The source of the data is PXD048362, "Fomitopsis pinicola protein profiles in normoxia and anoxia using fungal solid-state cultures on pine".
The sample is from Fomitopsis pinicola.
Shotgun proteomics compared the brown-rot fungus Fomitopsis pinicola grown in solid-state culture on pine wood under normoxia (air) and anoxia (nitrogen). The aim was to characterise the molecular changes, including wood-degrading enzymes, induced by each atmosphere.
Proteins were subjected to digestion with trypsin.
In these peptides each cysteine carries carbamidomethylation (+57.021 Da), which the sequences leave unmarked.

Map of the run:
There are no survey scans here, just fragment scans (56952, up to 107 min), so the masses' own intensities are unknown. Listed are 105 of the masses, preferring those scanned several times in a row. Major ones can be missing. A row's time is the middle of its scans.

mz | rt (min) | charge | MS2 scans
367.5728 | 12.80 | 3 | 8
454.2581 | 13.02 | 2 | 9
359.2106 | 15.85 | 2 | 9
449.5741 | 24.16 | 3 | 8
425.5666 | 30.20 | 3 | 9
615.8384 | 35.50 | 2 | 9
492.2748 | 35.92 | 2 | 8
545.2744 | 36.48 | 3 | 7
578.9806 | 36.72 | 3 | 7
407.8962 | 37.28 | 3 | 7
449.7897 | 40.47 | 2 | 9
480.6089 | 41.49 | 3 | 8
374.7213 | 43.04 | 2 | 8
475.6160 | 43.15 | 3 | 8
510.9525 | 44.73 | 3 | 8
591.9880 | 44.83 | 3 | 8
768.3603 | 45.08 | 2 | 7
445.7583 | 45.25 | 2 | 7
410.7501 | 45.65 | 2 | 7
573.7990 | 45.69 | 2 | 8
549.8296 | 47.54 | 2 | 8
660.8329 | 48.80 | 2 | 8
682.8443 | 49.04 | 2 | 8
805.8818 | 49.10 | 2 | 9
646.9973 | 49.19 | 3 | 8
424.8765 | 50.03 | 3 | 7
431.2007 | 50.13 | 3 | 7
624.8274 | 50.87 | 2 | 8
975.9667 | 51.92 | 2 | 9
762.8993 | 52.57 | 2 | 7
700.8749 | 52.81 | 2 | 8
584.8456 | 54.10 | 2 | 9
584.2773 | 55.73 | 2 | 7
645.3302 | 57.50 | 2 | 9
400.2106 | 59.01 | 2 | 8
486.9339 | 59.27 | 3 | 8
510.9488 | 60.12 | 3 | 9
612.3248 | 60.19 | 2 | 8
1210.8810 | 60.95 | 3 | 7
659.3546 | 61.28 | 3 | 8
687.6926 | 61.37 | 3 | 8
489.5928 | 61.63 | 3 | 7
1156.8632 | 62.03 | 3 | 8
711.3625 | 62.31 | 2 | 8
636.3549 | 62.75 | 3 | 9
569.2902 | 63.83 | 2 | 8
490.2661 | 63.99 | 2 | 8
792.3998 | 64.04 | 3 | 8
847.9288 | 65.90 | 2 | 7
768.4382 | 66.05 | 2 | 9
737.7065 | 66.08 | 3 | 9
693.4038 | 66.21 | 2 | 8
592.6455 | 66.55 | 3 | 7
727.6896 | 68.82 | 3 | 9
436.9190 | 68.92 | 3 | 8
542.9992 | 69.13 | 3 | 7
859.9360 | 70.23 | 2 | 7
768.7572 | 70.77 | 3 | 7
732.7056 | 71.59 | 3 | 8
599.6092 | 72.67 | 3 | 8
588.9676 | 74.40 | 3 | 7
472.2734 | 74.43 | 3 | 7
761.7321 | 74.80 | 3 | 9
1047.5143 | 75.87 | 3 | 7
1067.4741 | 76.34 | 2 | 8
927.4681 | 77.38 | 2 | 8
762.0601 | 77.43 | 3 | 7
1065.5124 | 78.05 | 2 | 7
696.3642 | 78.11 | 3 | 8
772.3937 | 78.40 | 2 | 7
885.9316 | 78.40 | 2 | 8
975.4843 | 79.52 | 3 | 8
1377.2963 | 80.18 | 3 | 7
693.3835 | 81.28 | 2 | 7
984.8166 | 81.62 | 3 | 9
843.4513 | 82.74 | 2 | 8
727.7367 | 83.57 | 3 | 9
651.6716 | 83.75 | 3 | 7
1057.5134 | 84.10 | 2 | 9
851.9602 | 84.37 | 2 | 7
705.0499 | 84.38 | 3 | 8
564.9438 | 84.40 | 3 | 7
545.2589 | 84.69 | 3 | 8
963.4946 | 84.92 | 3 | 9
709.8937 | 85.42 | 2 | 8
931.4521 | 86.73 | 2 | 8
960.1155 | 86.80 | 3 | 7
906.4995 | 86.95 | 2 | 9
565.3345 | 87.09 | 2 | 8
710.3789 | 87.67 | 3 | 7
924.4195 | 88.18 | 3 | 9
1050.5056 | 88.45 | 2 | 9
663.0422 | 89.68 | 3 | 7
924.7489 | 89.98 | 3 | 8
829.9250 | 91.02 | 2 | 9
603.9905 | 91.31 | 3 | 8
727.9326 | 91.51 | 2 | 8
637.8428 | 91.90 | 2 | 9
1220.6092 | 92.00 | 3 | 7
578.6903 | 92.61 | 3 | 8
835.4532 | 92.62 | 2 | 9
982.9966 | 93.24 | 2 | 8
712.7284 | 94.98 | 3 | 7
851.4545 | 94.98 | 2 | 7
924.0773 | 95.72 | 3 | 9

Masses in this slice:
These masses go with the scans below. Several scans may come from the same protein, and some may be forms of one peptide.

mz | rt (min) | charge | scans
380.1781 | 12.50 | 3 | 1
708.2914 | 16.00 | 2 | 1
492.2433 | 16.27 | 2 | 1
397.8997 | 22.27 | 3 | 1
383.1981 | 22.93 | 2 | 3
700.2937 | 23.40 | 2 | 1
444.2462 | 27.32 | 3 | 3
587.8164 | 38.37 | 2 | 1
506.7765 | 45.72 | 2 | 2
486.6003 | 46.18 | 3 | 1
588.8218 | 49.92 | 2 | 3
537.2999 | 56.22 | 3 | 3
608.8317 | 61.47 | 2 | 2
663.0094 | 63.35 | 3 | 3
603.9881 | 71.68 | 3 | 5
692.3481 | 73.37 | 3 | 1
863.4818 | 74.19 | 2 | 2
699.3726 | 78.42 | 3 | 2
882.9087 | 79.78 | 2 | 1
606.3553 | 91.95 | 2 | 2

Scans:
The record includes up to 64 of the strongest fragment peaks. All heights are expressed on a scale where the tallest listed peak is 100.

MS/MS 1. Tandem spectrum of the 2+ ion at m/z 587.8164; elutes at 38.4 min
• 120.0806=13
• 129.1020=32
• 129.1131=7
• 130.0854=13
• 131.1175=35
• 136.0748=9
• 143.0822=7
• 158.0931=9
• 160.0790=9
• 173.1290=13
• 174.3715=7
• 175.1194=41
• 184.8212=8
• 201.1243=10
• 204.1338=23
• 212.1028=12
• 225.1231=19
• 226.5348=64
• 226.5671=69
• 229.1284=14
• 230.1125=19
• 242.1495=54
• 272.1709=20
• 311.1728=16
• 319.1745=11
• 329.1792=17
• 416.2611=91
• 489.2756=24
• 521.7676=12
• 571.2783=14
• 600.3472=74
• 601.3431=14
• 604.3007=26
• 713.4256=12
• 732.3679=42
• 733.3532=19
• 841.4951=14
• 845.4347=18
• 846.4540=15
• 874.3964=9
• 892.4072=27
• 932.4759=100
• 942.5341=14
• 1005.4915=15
Best candidate: MTTQLPSQIR
Match probability: 95%
Alternative assignments: none
Peaks accounted for:
129.1131: imm R
158.0931: y1-17
175.1194: y1
416.2611: y3
600.3472: y5
713.4256: y6
841.4951: y7
942.5341: y8
Apparently also in the isolation window: LQSIQDAVSGR, 2+, precursor 587.31. Ions: b2 242.1495, y3 319.1745, b3 329.1792, y5 489.2756, y6 604.3007, y7 732.3679, y9 932.4759

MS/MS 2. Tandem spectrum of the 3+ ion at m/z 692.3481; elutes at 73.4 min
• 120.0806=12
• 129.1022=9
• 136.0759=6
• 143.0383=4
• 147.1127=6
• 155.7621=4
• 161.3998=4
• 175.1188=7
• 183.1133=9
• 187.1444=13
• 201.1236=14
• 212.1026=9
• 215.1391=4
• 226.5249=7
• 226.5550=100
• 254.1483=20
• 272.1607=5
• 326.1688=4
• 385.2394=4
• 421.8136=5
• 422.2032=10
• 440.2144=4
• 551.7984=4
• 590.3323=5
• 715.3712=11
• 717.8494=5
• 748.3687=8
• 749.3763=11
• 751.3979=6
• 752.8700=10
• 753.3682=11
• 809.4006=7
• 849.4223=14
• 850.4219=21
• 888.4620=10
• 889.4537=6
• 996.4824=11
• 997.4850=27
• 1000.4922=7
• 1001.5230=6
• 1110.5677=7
Best candidate: EVQTLADESTLHDLFGTAK
Match probability: 90%
Alternative assignments: none
Peaks accounted for:
120.0806: imm F
129.1022: y1-18
147.1127: y1
201.1236: a2
440.2144: b4-18
551.7984: y10^2+
751.3979: y7
752.8700: y14^2+
753.3682: y14^2+ isotope
809.4006: y15^2+
850.4219: b15^2+
888.4620: y8
1001.5230: y9

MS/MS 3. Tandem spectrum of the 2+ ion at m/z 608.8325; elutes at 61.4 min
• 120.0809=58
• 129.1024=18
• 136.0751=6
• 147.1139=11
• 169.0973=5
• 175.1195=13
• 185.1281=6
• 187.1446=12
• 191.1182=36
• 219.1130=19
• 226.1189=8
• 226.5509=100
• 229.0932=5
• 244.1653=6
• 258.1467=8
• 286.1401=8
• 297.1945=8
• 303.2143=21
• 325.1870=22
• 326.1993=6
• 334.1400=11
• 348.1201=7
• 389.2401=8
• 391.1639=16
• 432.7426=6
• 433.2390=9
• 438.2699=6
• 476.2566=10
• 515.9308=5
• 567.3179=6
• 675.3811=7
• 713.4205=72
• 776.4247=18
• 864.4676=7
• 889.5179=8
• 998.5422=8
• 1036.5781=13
Best candidate: AFDGIPAGVIEK
Match probability: 99%
Alternative assignments: none
Peaks accounted for:
120.0809: imm F
129.1024: y1-18
147.1139: y1
169.0973: internal-PA
191.1182: a2
219.1130: b2
226.1189: internal-PAG
258.1467: y2-18
286.1401: internal-DGI
325.1870: internal-PAGV
334.1400: b3
389.2401: y3
391.1639: b4
438.2699: internal-PAGVI
567.3179: internal-PAGVIE
713.4205: y7

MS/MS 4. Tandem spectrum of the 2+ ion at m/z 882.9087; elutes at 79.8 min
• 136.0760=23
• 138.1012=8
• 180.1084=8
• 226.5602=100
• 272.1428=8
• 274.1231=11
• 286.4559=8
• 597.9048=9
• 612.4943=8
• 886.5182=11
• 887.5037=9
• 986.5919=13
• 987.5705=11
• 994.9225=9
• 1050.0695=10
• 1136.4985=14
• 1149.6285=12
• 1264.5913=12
Best candidate: AAMLNQYFAQMYEGK
Match probability: 60%
Alternative assignments: another sequence or form (40%)
Peaks accounted for:
136.0760: imm Y
274.1231: b3
1136.4985: y9
1264.5913: y10

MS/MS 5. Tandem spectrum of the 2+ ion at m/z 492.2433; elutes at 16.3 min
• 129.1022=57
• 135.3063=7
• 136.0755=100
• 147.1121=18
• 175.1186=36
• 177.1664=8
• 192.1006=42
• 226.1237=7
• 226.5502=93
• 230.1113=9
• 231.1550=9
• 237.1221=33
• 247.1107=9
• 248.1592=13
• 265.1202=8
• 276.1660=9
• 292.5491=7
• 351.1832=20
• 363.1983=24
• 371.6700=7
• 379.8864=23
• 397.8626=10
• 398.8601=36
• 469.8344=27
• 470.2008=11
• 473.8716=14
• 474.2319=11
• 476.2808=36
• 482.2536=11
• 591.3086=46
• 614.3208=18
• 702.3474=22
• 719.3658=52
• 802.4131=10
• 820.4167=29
Best candidate: YTQDISTR
Match probability: 99%
Alternative assignments: none
Peaks accounted for:
136.0755: imm Y
175.1186: y1
230.1113: internal-TQ
237.1221: a2
265.1202: b2
276.1660: y2
351.1832: y6-18^2+
363.1983: y3
476.2808: y4
591.3086: y5
702.3474: y6-17
719.3658: y6
820.4167: y7

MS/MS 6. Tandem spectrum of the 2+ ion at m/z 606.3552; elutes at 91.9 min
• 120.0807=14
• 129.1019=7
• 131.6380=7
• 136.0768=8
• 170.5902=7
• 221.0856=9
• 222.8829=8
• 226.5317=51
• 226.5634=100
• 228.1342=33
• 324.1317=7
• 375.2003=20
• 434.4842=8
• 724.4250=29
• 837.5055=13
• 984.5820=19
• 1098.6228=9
Best candidate: LNFIYTLLSK
Match probability: 90%
Alternative assignments: none
Peaks accounted for:
120.0807: imm F
129.1019: y1-18
136.0768: imm Y
228.1342: b2
375.2003: b3
724.4250: y6
837.5055: y7
984.5820: y8
1098.6228: y9

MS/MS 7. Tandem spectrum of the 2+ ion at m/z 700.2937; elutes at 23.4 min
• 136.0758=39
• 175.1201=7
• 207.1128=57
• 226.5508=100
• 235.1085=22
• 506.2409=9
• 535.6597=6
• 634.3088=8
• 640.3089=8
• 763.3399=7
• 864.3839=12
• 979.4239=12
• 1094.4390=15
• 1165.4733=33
Best candidate: AYADDTEQAEMR
Match probability: 99%
Alternative assignments: none
Peaks accounted for:
136.0758: imm Y
175.1201: y1
207.1128: a2
235.1085: b2
506.2409: y4
634.3088: y5
763.3399: y6
864.3839: y7
979.4239: y8
1094.4390: b10
1165.4733: y10

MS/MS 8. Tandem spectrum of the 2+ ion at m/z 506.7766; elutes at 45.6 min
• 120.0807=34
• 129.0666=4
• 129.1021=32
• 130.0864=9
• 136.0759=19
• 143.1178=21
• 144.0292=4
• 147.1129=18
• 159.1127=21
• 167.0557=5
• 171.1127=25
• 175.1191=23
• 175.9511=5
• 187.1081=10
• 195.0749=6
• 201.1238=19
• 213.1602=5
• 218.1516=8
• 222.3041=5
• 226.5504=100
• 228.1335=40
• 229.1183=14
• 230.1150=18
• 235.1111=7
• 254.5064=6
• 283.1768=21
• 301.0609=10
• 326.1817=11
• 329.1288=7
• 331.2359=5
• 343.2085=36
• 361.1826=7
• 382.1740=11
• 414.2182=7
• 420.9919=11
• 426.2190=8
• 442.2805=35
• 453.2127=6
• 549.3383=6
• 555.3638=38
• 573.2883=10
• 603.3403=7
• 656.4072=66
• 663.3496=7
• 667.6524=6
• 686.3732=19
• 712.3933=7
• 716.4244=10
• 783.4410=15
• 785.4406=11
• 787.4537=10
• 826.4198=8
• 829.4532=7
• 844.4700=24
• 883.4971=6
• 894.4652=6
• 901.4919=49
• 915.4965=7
Best candidate: TQAYFALAK
Match probability: 99%
Alternative assignments: none
Peaks accounted for:
120.0807: imm F
129.1021: y1-18
130.0864: y1-17
136.0759: imm Y
147.1129: y1
201.1238: y2-17
218.1516: y2
230.1150: b2
331.2359: y3
549.3383: y5
712.3933: y6
783.4410: y7
894.4652: y8-17

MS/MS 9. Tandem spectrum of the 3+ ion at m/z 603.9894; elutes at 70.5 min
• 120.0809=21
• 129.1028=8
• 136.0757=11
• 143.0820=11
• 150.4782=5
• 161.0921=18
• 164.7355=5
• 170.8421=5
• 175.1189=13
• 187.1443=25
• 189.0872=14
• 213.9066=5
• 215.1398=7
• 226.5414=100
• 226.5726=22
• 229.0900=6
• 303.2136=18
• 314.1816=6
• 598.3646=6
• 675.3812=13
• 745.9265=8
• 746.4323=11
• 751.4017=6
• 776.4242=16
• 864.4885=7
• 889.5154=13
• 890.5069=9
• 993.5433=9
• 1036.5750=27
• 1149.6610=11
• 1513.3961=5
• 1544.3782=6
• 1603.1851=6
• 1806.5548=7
Best candidate: STMGGNLLFLTGTVDKR
Match probability: 99%
Alternative assignments: none
Peaks accounted for:
120.0809: imm F
161.0921: a2
175.1189: y1
189.0872: b2
303.2136: y2
675.3812: y6
745.9265: y14^2+
746.4323: y14^2+ isotope
776.4242: y7
889.5154: y8
1036.5750: y9
1149.6610: y10

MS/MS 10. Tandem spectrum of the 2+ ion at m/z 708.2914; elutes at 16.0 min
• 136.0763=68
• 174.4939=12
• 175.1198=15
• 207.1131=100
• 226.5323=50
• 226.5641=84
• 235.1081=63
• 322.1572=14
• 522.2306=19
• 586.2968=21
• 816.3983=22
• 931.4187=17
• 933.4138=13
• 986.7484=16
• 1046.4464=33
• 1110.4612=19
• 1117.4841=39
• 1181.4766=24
Against scan 7, this peptide measures about 16.00 Da heavier. Recurring here: that scan's b2 and y1. Shifted by that mass: that scan's y4 to 522.2306, y10 to 1181.4766.
Best candidate: AYADDTEQAEM[Oxidation]R
Match probability: 90%
Alternative assignments: none
Peaks accounted for:
136.0763: imm Y
175.1198: y1
207.1131: a2
235.1081: b2
322.1572: y2
522.2306: y4
586.2968: y5-64
931.4187: y8-64
1046.4464: y9-64
1117.4841: y10-64
1181.4766: y10

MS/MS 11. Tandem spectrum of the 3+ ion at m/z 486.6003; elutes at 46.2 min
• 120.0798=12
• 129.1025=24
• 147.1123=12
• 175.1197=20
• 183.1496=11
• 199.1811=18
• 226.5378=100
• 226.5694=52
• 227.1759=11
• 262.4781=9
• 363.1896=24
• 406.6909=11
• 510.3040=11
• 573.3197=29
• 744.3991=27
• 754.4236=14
Best candidate: KVNAPLMMPISEK
Match probability: 90%
Alternative assignments: none
Peaks accounted for:
129.1025: y1-18
147.1123: y1
363.1896: y3
510.3040: b5
573.3197: y5
754.4236: b7

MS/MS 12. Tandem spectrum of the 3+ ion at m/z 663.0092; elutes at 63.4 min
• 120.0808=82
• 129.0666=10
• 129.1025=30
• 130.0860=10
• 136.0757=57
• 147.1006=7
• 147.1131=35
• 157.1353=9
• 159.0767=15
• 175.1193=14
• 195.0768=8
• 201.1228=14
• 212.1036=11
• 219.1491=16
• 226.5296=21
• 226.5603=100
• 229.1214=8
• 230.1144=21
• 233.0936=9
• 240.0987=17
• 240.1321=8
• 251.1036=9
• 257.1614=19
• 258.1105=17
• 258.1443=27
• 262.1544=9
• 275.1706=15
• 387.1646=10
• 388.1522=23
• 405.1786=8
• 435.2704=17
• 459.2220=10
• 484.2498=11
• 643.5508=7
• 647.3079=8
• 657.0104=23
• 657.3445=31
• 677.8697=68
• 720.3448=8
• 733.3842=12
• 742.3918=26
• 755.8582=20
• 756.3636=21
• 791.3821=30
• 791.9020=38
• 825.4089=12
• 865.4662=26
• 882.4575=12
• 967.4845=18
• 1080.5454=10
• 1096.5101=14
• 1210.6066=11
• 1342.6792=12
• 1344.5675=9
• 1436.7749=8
Best candidate: QEFVEPLREEAEAAIQK
Match probability: 90%
Alternative assignments: none
Peaks accounted for:
120.0808: imm F
129.1025: y1-18
130.0860: y1-17
147.1131: y1
230.1144: a2
240.0987: b2-18
257.1614: y2-18
258.1105: b2
258.1443: y2-17
275.1706: y2
387.1646: b3-18
388.1522: b3-17
405.1786: b3
657.0104: precursor-18^3+
657.3445: precursor-17^3+
677.8697: y12^2+
720.3448: b12-18^2+
733.3842: y13-18^2+
742.3918: y13^2+
755.8582: b13-18^2+
756.3636: b13-17^2+
791.3821: b14-18^2+
825.4089: b7-18
865.4662: y15^2+

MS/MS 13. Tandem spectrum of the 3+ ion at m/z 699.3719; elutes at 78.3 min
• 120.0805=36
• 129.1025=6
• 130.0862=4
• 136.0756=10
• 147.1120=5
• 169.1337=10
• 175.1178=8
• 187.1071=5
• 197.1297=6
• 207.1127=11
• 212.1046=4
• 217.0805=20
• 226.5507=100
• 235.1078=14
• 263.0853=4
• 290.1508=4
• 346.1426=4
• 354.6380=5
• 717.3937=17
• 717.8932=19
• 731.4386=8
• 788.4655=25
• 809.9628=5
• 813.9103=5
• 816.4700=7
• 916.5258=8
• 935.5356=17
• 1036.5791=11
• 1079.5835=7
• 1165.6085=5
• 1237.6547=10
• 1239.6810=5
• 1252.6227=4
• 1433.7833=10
Best candidate: TDVSFIPVSAYTGLNLKDR
Match probability: 90%
Alternative assignments: none
Peaks accounted for:
120.0805: imm F
136.0756: imm Y
175.1178: y1
217.0805: b2
290.1508: y2
717.3937: y13^2+
717.8932: y13^2+ isotope
916.5258: y8
1079.5835: y9
1237.6547: y11
1433.7833: y13

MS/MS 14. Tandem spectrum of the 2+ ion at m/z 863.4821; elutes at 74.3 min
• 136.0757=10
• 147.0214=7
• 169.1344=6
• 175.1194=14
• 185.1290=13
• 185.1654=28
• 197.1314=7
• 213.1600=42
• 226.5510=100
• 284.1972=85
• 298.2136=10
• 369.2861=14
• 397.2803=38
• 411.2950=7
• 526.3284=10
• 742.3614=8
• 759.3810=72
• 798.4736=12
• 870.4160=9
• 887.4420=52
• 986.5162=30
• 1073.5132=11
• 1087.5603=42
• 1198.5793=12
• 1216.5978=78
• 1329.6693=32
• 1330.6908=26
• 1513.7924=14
Best candidate: IVALIETVQPVCVER
Match probability: 99%
Alternative assignments: none
Peaks accounted for:
175.1194: y1
185.1290: internal-AL
185.1654: a2
213.1600: b2
284.1972: b3
298.2136: internal-ALI
369.2861: a4
397.2803: b4
742.3614: y6-17
759.3810: y6
870.4160: y7-17
887.4420: y7
986.5162: y8
1087.5603: y9
1198.5793: y10-18
1216.5978: y10
1329.6693: y11
1513.7924: y13

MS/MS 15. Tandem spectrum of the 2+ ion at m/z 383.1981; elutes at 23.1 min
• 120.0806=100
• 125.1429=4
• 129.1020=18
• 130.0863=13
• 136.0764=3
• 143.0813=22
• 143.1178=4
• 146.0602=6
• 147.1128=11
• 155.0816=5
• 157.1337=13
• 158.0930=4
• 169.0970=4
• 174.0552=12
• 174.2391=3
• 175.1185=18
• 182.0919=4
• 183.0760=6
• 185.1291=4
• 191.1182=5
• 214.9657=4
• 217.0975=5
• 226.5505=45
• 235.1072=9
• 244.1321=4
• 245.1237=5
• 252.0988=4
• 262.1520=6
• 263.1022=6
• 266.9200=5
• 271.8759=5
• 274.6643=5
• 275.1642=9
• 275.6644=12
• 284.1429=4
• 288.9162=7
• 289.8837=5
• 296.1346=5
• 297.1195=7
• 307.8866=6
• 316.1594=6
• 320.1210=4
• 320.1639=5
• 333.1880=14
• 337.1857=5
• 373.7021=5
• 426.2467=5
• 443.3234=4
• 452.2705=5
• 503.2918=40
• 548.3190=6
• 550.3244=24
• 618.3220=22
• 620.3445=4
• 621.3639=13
Best candidate: FDGIASR
Match probability: 99%
Alternative assignments: none
Peaks accounted for:
120.0806: imm F
157.1337: internal-IA-28
158.0930: y1-17
175.1185: y1
185.1291: internal-IA
235.1072: a2
245.1237: y2-17
262.1520: y2
263.1022: b2
316.1594: y3-17
320.1210: b3
333.1880: y3
503.2918: y5
618.3220: y6

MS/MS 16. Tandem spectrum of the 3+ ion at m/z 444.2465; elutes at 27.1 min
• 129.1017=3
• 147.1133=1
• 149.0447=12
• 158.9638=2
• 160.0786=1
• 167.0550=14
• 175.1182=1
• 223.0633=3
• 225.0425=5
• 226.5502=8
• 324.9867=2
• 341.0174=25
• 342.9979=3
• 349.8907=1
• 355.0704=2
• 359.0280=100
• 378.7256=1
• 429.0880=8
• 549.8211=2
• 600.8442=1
Best candidate: MTTQLPSQIRR
Match probability: 90%
Alternative assignments: none
Peaks accounted for:
175.1182: y1
378.7256: y6^2+
549.8211: y9^2+

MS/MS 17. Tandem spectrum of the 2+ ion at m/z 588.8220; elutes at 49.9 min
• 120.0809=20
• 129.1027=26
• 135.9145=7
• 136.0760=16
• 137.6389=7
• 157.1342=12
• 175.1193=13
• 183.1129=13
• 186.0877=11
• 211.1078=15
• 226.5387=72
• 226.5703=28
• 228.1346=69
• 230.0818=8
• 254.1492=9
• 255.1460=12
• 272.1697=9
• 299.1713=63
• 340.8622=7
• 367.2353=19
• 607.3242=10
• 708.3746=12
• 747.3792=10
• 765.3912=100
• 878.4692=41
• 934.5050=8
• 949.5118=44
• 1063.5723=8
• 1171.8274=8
Best candidate: LNALGTTSFPR
Match probability: 99%
Alternative assignments: none
Peaks accounted for:
120.0809: imm F
175.1193: y1
186.0877: internal-NA
211.1078: b2-17
228.1346: b2
255.1460: y2-17
272.1697: y2
299.1713: b3
607.3242: y5
708.3746: y6
747.3792: y7-18
765.3912: y7
878.4692: y8
949.5118: y9
1063.5723: y10

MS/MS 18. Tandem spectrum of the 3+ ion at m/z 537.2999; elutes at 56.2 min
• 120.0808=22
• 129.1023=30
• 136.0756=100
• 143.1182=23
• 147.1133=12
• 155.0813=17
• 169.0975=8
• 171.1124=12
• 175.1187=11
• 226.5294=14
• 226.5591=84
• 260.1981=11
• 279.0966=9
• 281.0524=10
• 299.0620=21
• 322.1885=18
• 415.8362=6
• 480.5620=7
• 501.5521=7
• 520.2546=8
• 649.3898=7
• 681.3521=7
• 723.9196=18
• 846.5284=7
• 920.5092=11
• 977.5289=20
Best candidate: YDEIKDKLTPFLK
Match probability: 65%
Alternative assignments: YDEIKDKLTPFIK (25%)
Leucine and isoleucine cannot be told apart here.
Peaks accounted for under the best match:
120.0808: imm F
129.1023: y1-18
136.0756: imm Y
147.1133: y1
260.1981: y2
279.0966: b2
723.9196: y12^2+
846.5284: y7

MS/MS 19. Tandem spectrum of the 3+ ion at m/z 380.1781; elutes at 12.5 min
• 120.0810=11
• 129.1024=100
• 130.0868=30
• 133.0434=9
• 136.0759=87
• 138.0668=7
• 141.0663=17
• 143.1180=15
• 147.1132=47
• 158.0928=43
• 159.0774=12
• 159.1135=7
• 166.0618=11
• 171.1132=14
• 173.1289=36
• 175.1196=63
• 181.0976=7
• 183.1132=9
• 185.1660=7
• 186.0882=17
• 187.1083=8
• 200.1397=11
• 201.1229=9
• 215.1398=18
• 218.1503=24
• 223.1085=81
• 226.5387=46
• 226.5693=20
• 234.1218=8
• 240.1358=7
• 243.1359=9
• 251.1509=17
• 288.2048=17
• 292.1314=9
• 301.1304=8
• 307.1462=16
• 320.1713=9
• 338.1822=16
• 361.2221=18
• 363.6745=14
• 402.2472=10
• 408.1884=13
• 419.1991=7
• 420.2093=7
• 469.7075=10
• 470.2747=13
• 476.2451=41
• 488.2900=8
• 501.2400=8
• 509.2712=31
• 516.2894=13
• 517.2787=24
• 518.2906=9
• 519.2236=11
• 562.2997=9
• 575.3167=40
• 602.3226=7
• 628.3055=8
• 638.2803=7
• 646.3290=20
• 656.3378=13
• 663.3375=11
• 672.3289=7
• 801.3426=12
Best candidate: SLHYTETCK
Match probability: 99%
Alternative assignments: none
Peaks accounted for:
129.1024: y1-18
130.0868: y1-17
133.0434: imm C(cam)
136.0759: imm Y
147.1132: y1
173.1289: a2
183.1132: b2-18
201.1229: b2
307.1462: y2
320.1713: b3-18
338.1822: b3
408.1884: y3
469.7075: y7^2+
501.2400: b4
519.2236: y4-18
638.2803: y5
801.3426: y6

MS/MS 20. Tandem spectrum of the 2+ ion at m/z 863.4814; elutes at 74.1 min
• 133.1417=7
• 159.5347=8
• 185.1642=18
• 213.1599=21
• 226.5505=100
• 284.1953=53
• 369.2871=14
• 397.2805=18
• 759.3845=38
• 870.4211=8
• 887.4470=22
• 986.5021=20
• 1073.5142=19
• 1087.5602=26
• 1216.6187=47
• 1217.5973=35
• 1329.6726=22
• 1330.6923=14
The same precursor as scan 14 and at about the same time. Shared peaks include that scan's b3, b4, y6, y7, y8, y9, y10 and y11.
Best candidate: IVALIETVQPVCVER
Match probability: 99%
Alternative assignments: none
Peaks accounted for:
185.1642: a2
213.1599: b2
284.1953: b3
369.2871: a4
397.2805: b4
759.3845: y6
870.4211: y7-17
887.4470: y7
986.5021: y8
1087.5602: y9
1216.6187: y10
1329.6726: y11

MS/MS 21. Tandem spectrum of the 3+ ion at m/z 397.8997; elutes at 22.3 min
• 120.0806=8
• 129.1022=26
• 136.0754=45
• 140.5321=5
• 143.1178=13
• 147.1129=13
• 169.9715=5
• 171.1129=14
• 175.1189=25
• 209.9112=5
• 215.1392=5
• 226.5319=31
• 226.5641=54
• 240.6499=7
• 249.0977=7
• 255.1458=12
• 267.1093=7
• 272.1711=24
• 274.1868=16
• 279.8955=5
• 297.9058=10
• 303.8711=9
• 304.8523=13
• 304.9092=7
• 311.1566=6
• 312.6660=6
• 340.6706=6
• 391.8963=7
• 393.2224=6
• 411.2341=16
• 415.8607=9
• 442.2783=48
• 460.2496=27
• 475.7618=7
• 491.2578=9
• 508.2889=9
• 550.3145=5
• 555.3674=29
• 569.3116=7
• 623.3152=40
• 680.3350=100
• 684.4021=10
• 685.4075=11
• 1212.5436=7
Best candidate: KLEHELGIPR
Match probability: 99%
Alternative assignments: none
Peaks accounted for:
175.1189: y1
255.1458: y2-17
272.1711: y2
391.8963: precursor-18^3+
411.2341: y7^2+
442.2783: y4
475.7618: y8^2+
491.2578: b4-17
508.2889: b4
555.3674: y5
684.4021: y6

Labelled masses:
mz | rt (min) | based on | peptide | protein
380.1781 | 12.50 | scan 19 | SLHYTETCK | Cytochrome P450 (S8DM97)
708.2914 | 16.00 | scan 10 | AYADDTEQAEM[Oxidation]R | glutamate--tRNA ligase (S8DS14)
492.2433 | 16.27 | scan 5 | YTQDISTR | Cystathionine gamma-synthase (S8FNA6)
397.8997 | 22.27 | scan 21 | KLEHELGIPR | isopentenyl-diphosphate Delta-isomerase (S8EM01)
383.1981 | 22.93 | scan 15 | FDGIASR | glutamate--tRNA ligase (S8DS14)
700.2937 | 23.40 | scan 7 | AYADDTEQAEMR | glutamate--tRNA ligase (S8DS14)
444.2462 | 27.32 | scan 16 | MTTQLPSQIRR | Cytochrome P450 (S8DM97)
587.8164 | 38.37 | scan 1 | MTTQLPSQIR | Cytochrome P450 (S8DM97)
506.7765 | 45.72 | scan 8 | TQAYFALAK | glutamate--tRNA ligase (S8DS14)
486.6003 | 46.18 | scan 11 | KVNAPLMMPISEK | Eukaryotic peptide chain release factor GTP-binding subunit (S8EHD3)
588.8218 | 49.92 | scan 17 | LNALGTTSFPR | Cytochrome P450 (S8DM97)
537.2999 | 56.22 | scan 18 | YDEIKDKLTPFLK (I or L uncertain) | Eukaryotic peptide chain release factor GTP-binding subunit (S8EHD3)
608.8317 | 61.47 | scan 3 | AFDGIPAGVIEK | Cystathionine gamma-synthase (S8FNA6)
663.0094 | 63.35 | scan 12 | QEFVEPLREEAEAAIQK | Cytochrome P450 (S8DM97)
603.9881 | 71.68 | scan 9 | STMGGNLLFLTGTVDKR | Eukaryotic peptide chain release factor GTP-binding subunit (S8EHD3)
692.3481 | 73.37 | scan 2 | EVQTLADESTLHDLFGTAK | Eukaryotic peptide chain release factor GTP-binding subunit (S8EHD3)
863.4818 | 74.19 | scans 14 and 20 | IVALIETVQPVCVER | Eukaryotic peptide chain release factor GTP-binding subunit (S8EHD3)
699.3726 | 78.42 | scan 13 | TDVSFIPVSAYTGLNLKDR | Eukaryotic peptide chain release factor GTP-binding subunit (S8EHD3)
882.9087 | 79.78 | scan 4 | AAMLNQYFAQMYEGK (uncertain) | glutamate--tRNA ligase (S8DS14), if the peptide is right
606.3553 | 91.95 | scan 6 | LNFIYTLLSK | glutamate--tRNA ligase (S8DS14)

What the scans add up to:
- Scans 1, 12, 16, 17 and 19: 5 peptides of Cytochrome P450 (FOMPIDRAFT_1038997, S8DM97, Fomitopsis schrenkii). These scans cover residues 230-238, 265-275, 355-371 and 395-405 of its 541 residues.
- Scans 2, 9, 11, 13, 14, 18 and 20: 6 peptides of Eukaryotic peptide chain release factor GTP-binding subunit (FOMPIDRAFT_1035273, S8EHD3, Fomitopsis schrenkii). These scans cover residues 131-149, 165-181, 311-323, 331-349, 376-388 and 533-547 of its 593 residues.
- Scans 3 and 5: 2 peptides of Cystathionine gamma-synthase (FOMPIDRAFT_1117792, S8FNA6, Fomitopsis schrenkii). These scans cover residues 66-73 and 280-291 of its 397 residues.
- Scans 6, 7, 8, 10 and 15: 4 peptides of glutamate--tRNA ligase (FOMPIDRAFT_1025810, S8DS14, Fomitopsis schrenkii). These scans cover residues 70-78, 280-291, 295-301 and 417-426 of its 775 residues. Scan 4 may belong here too.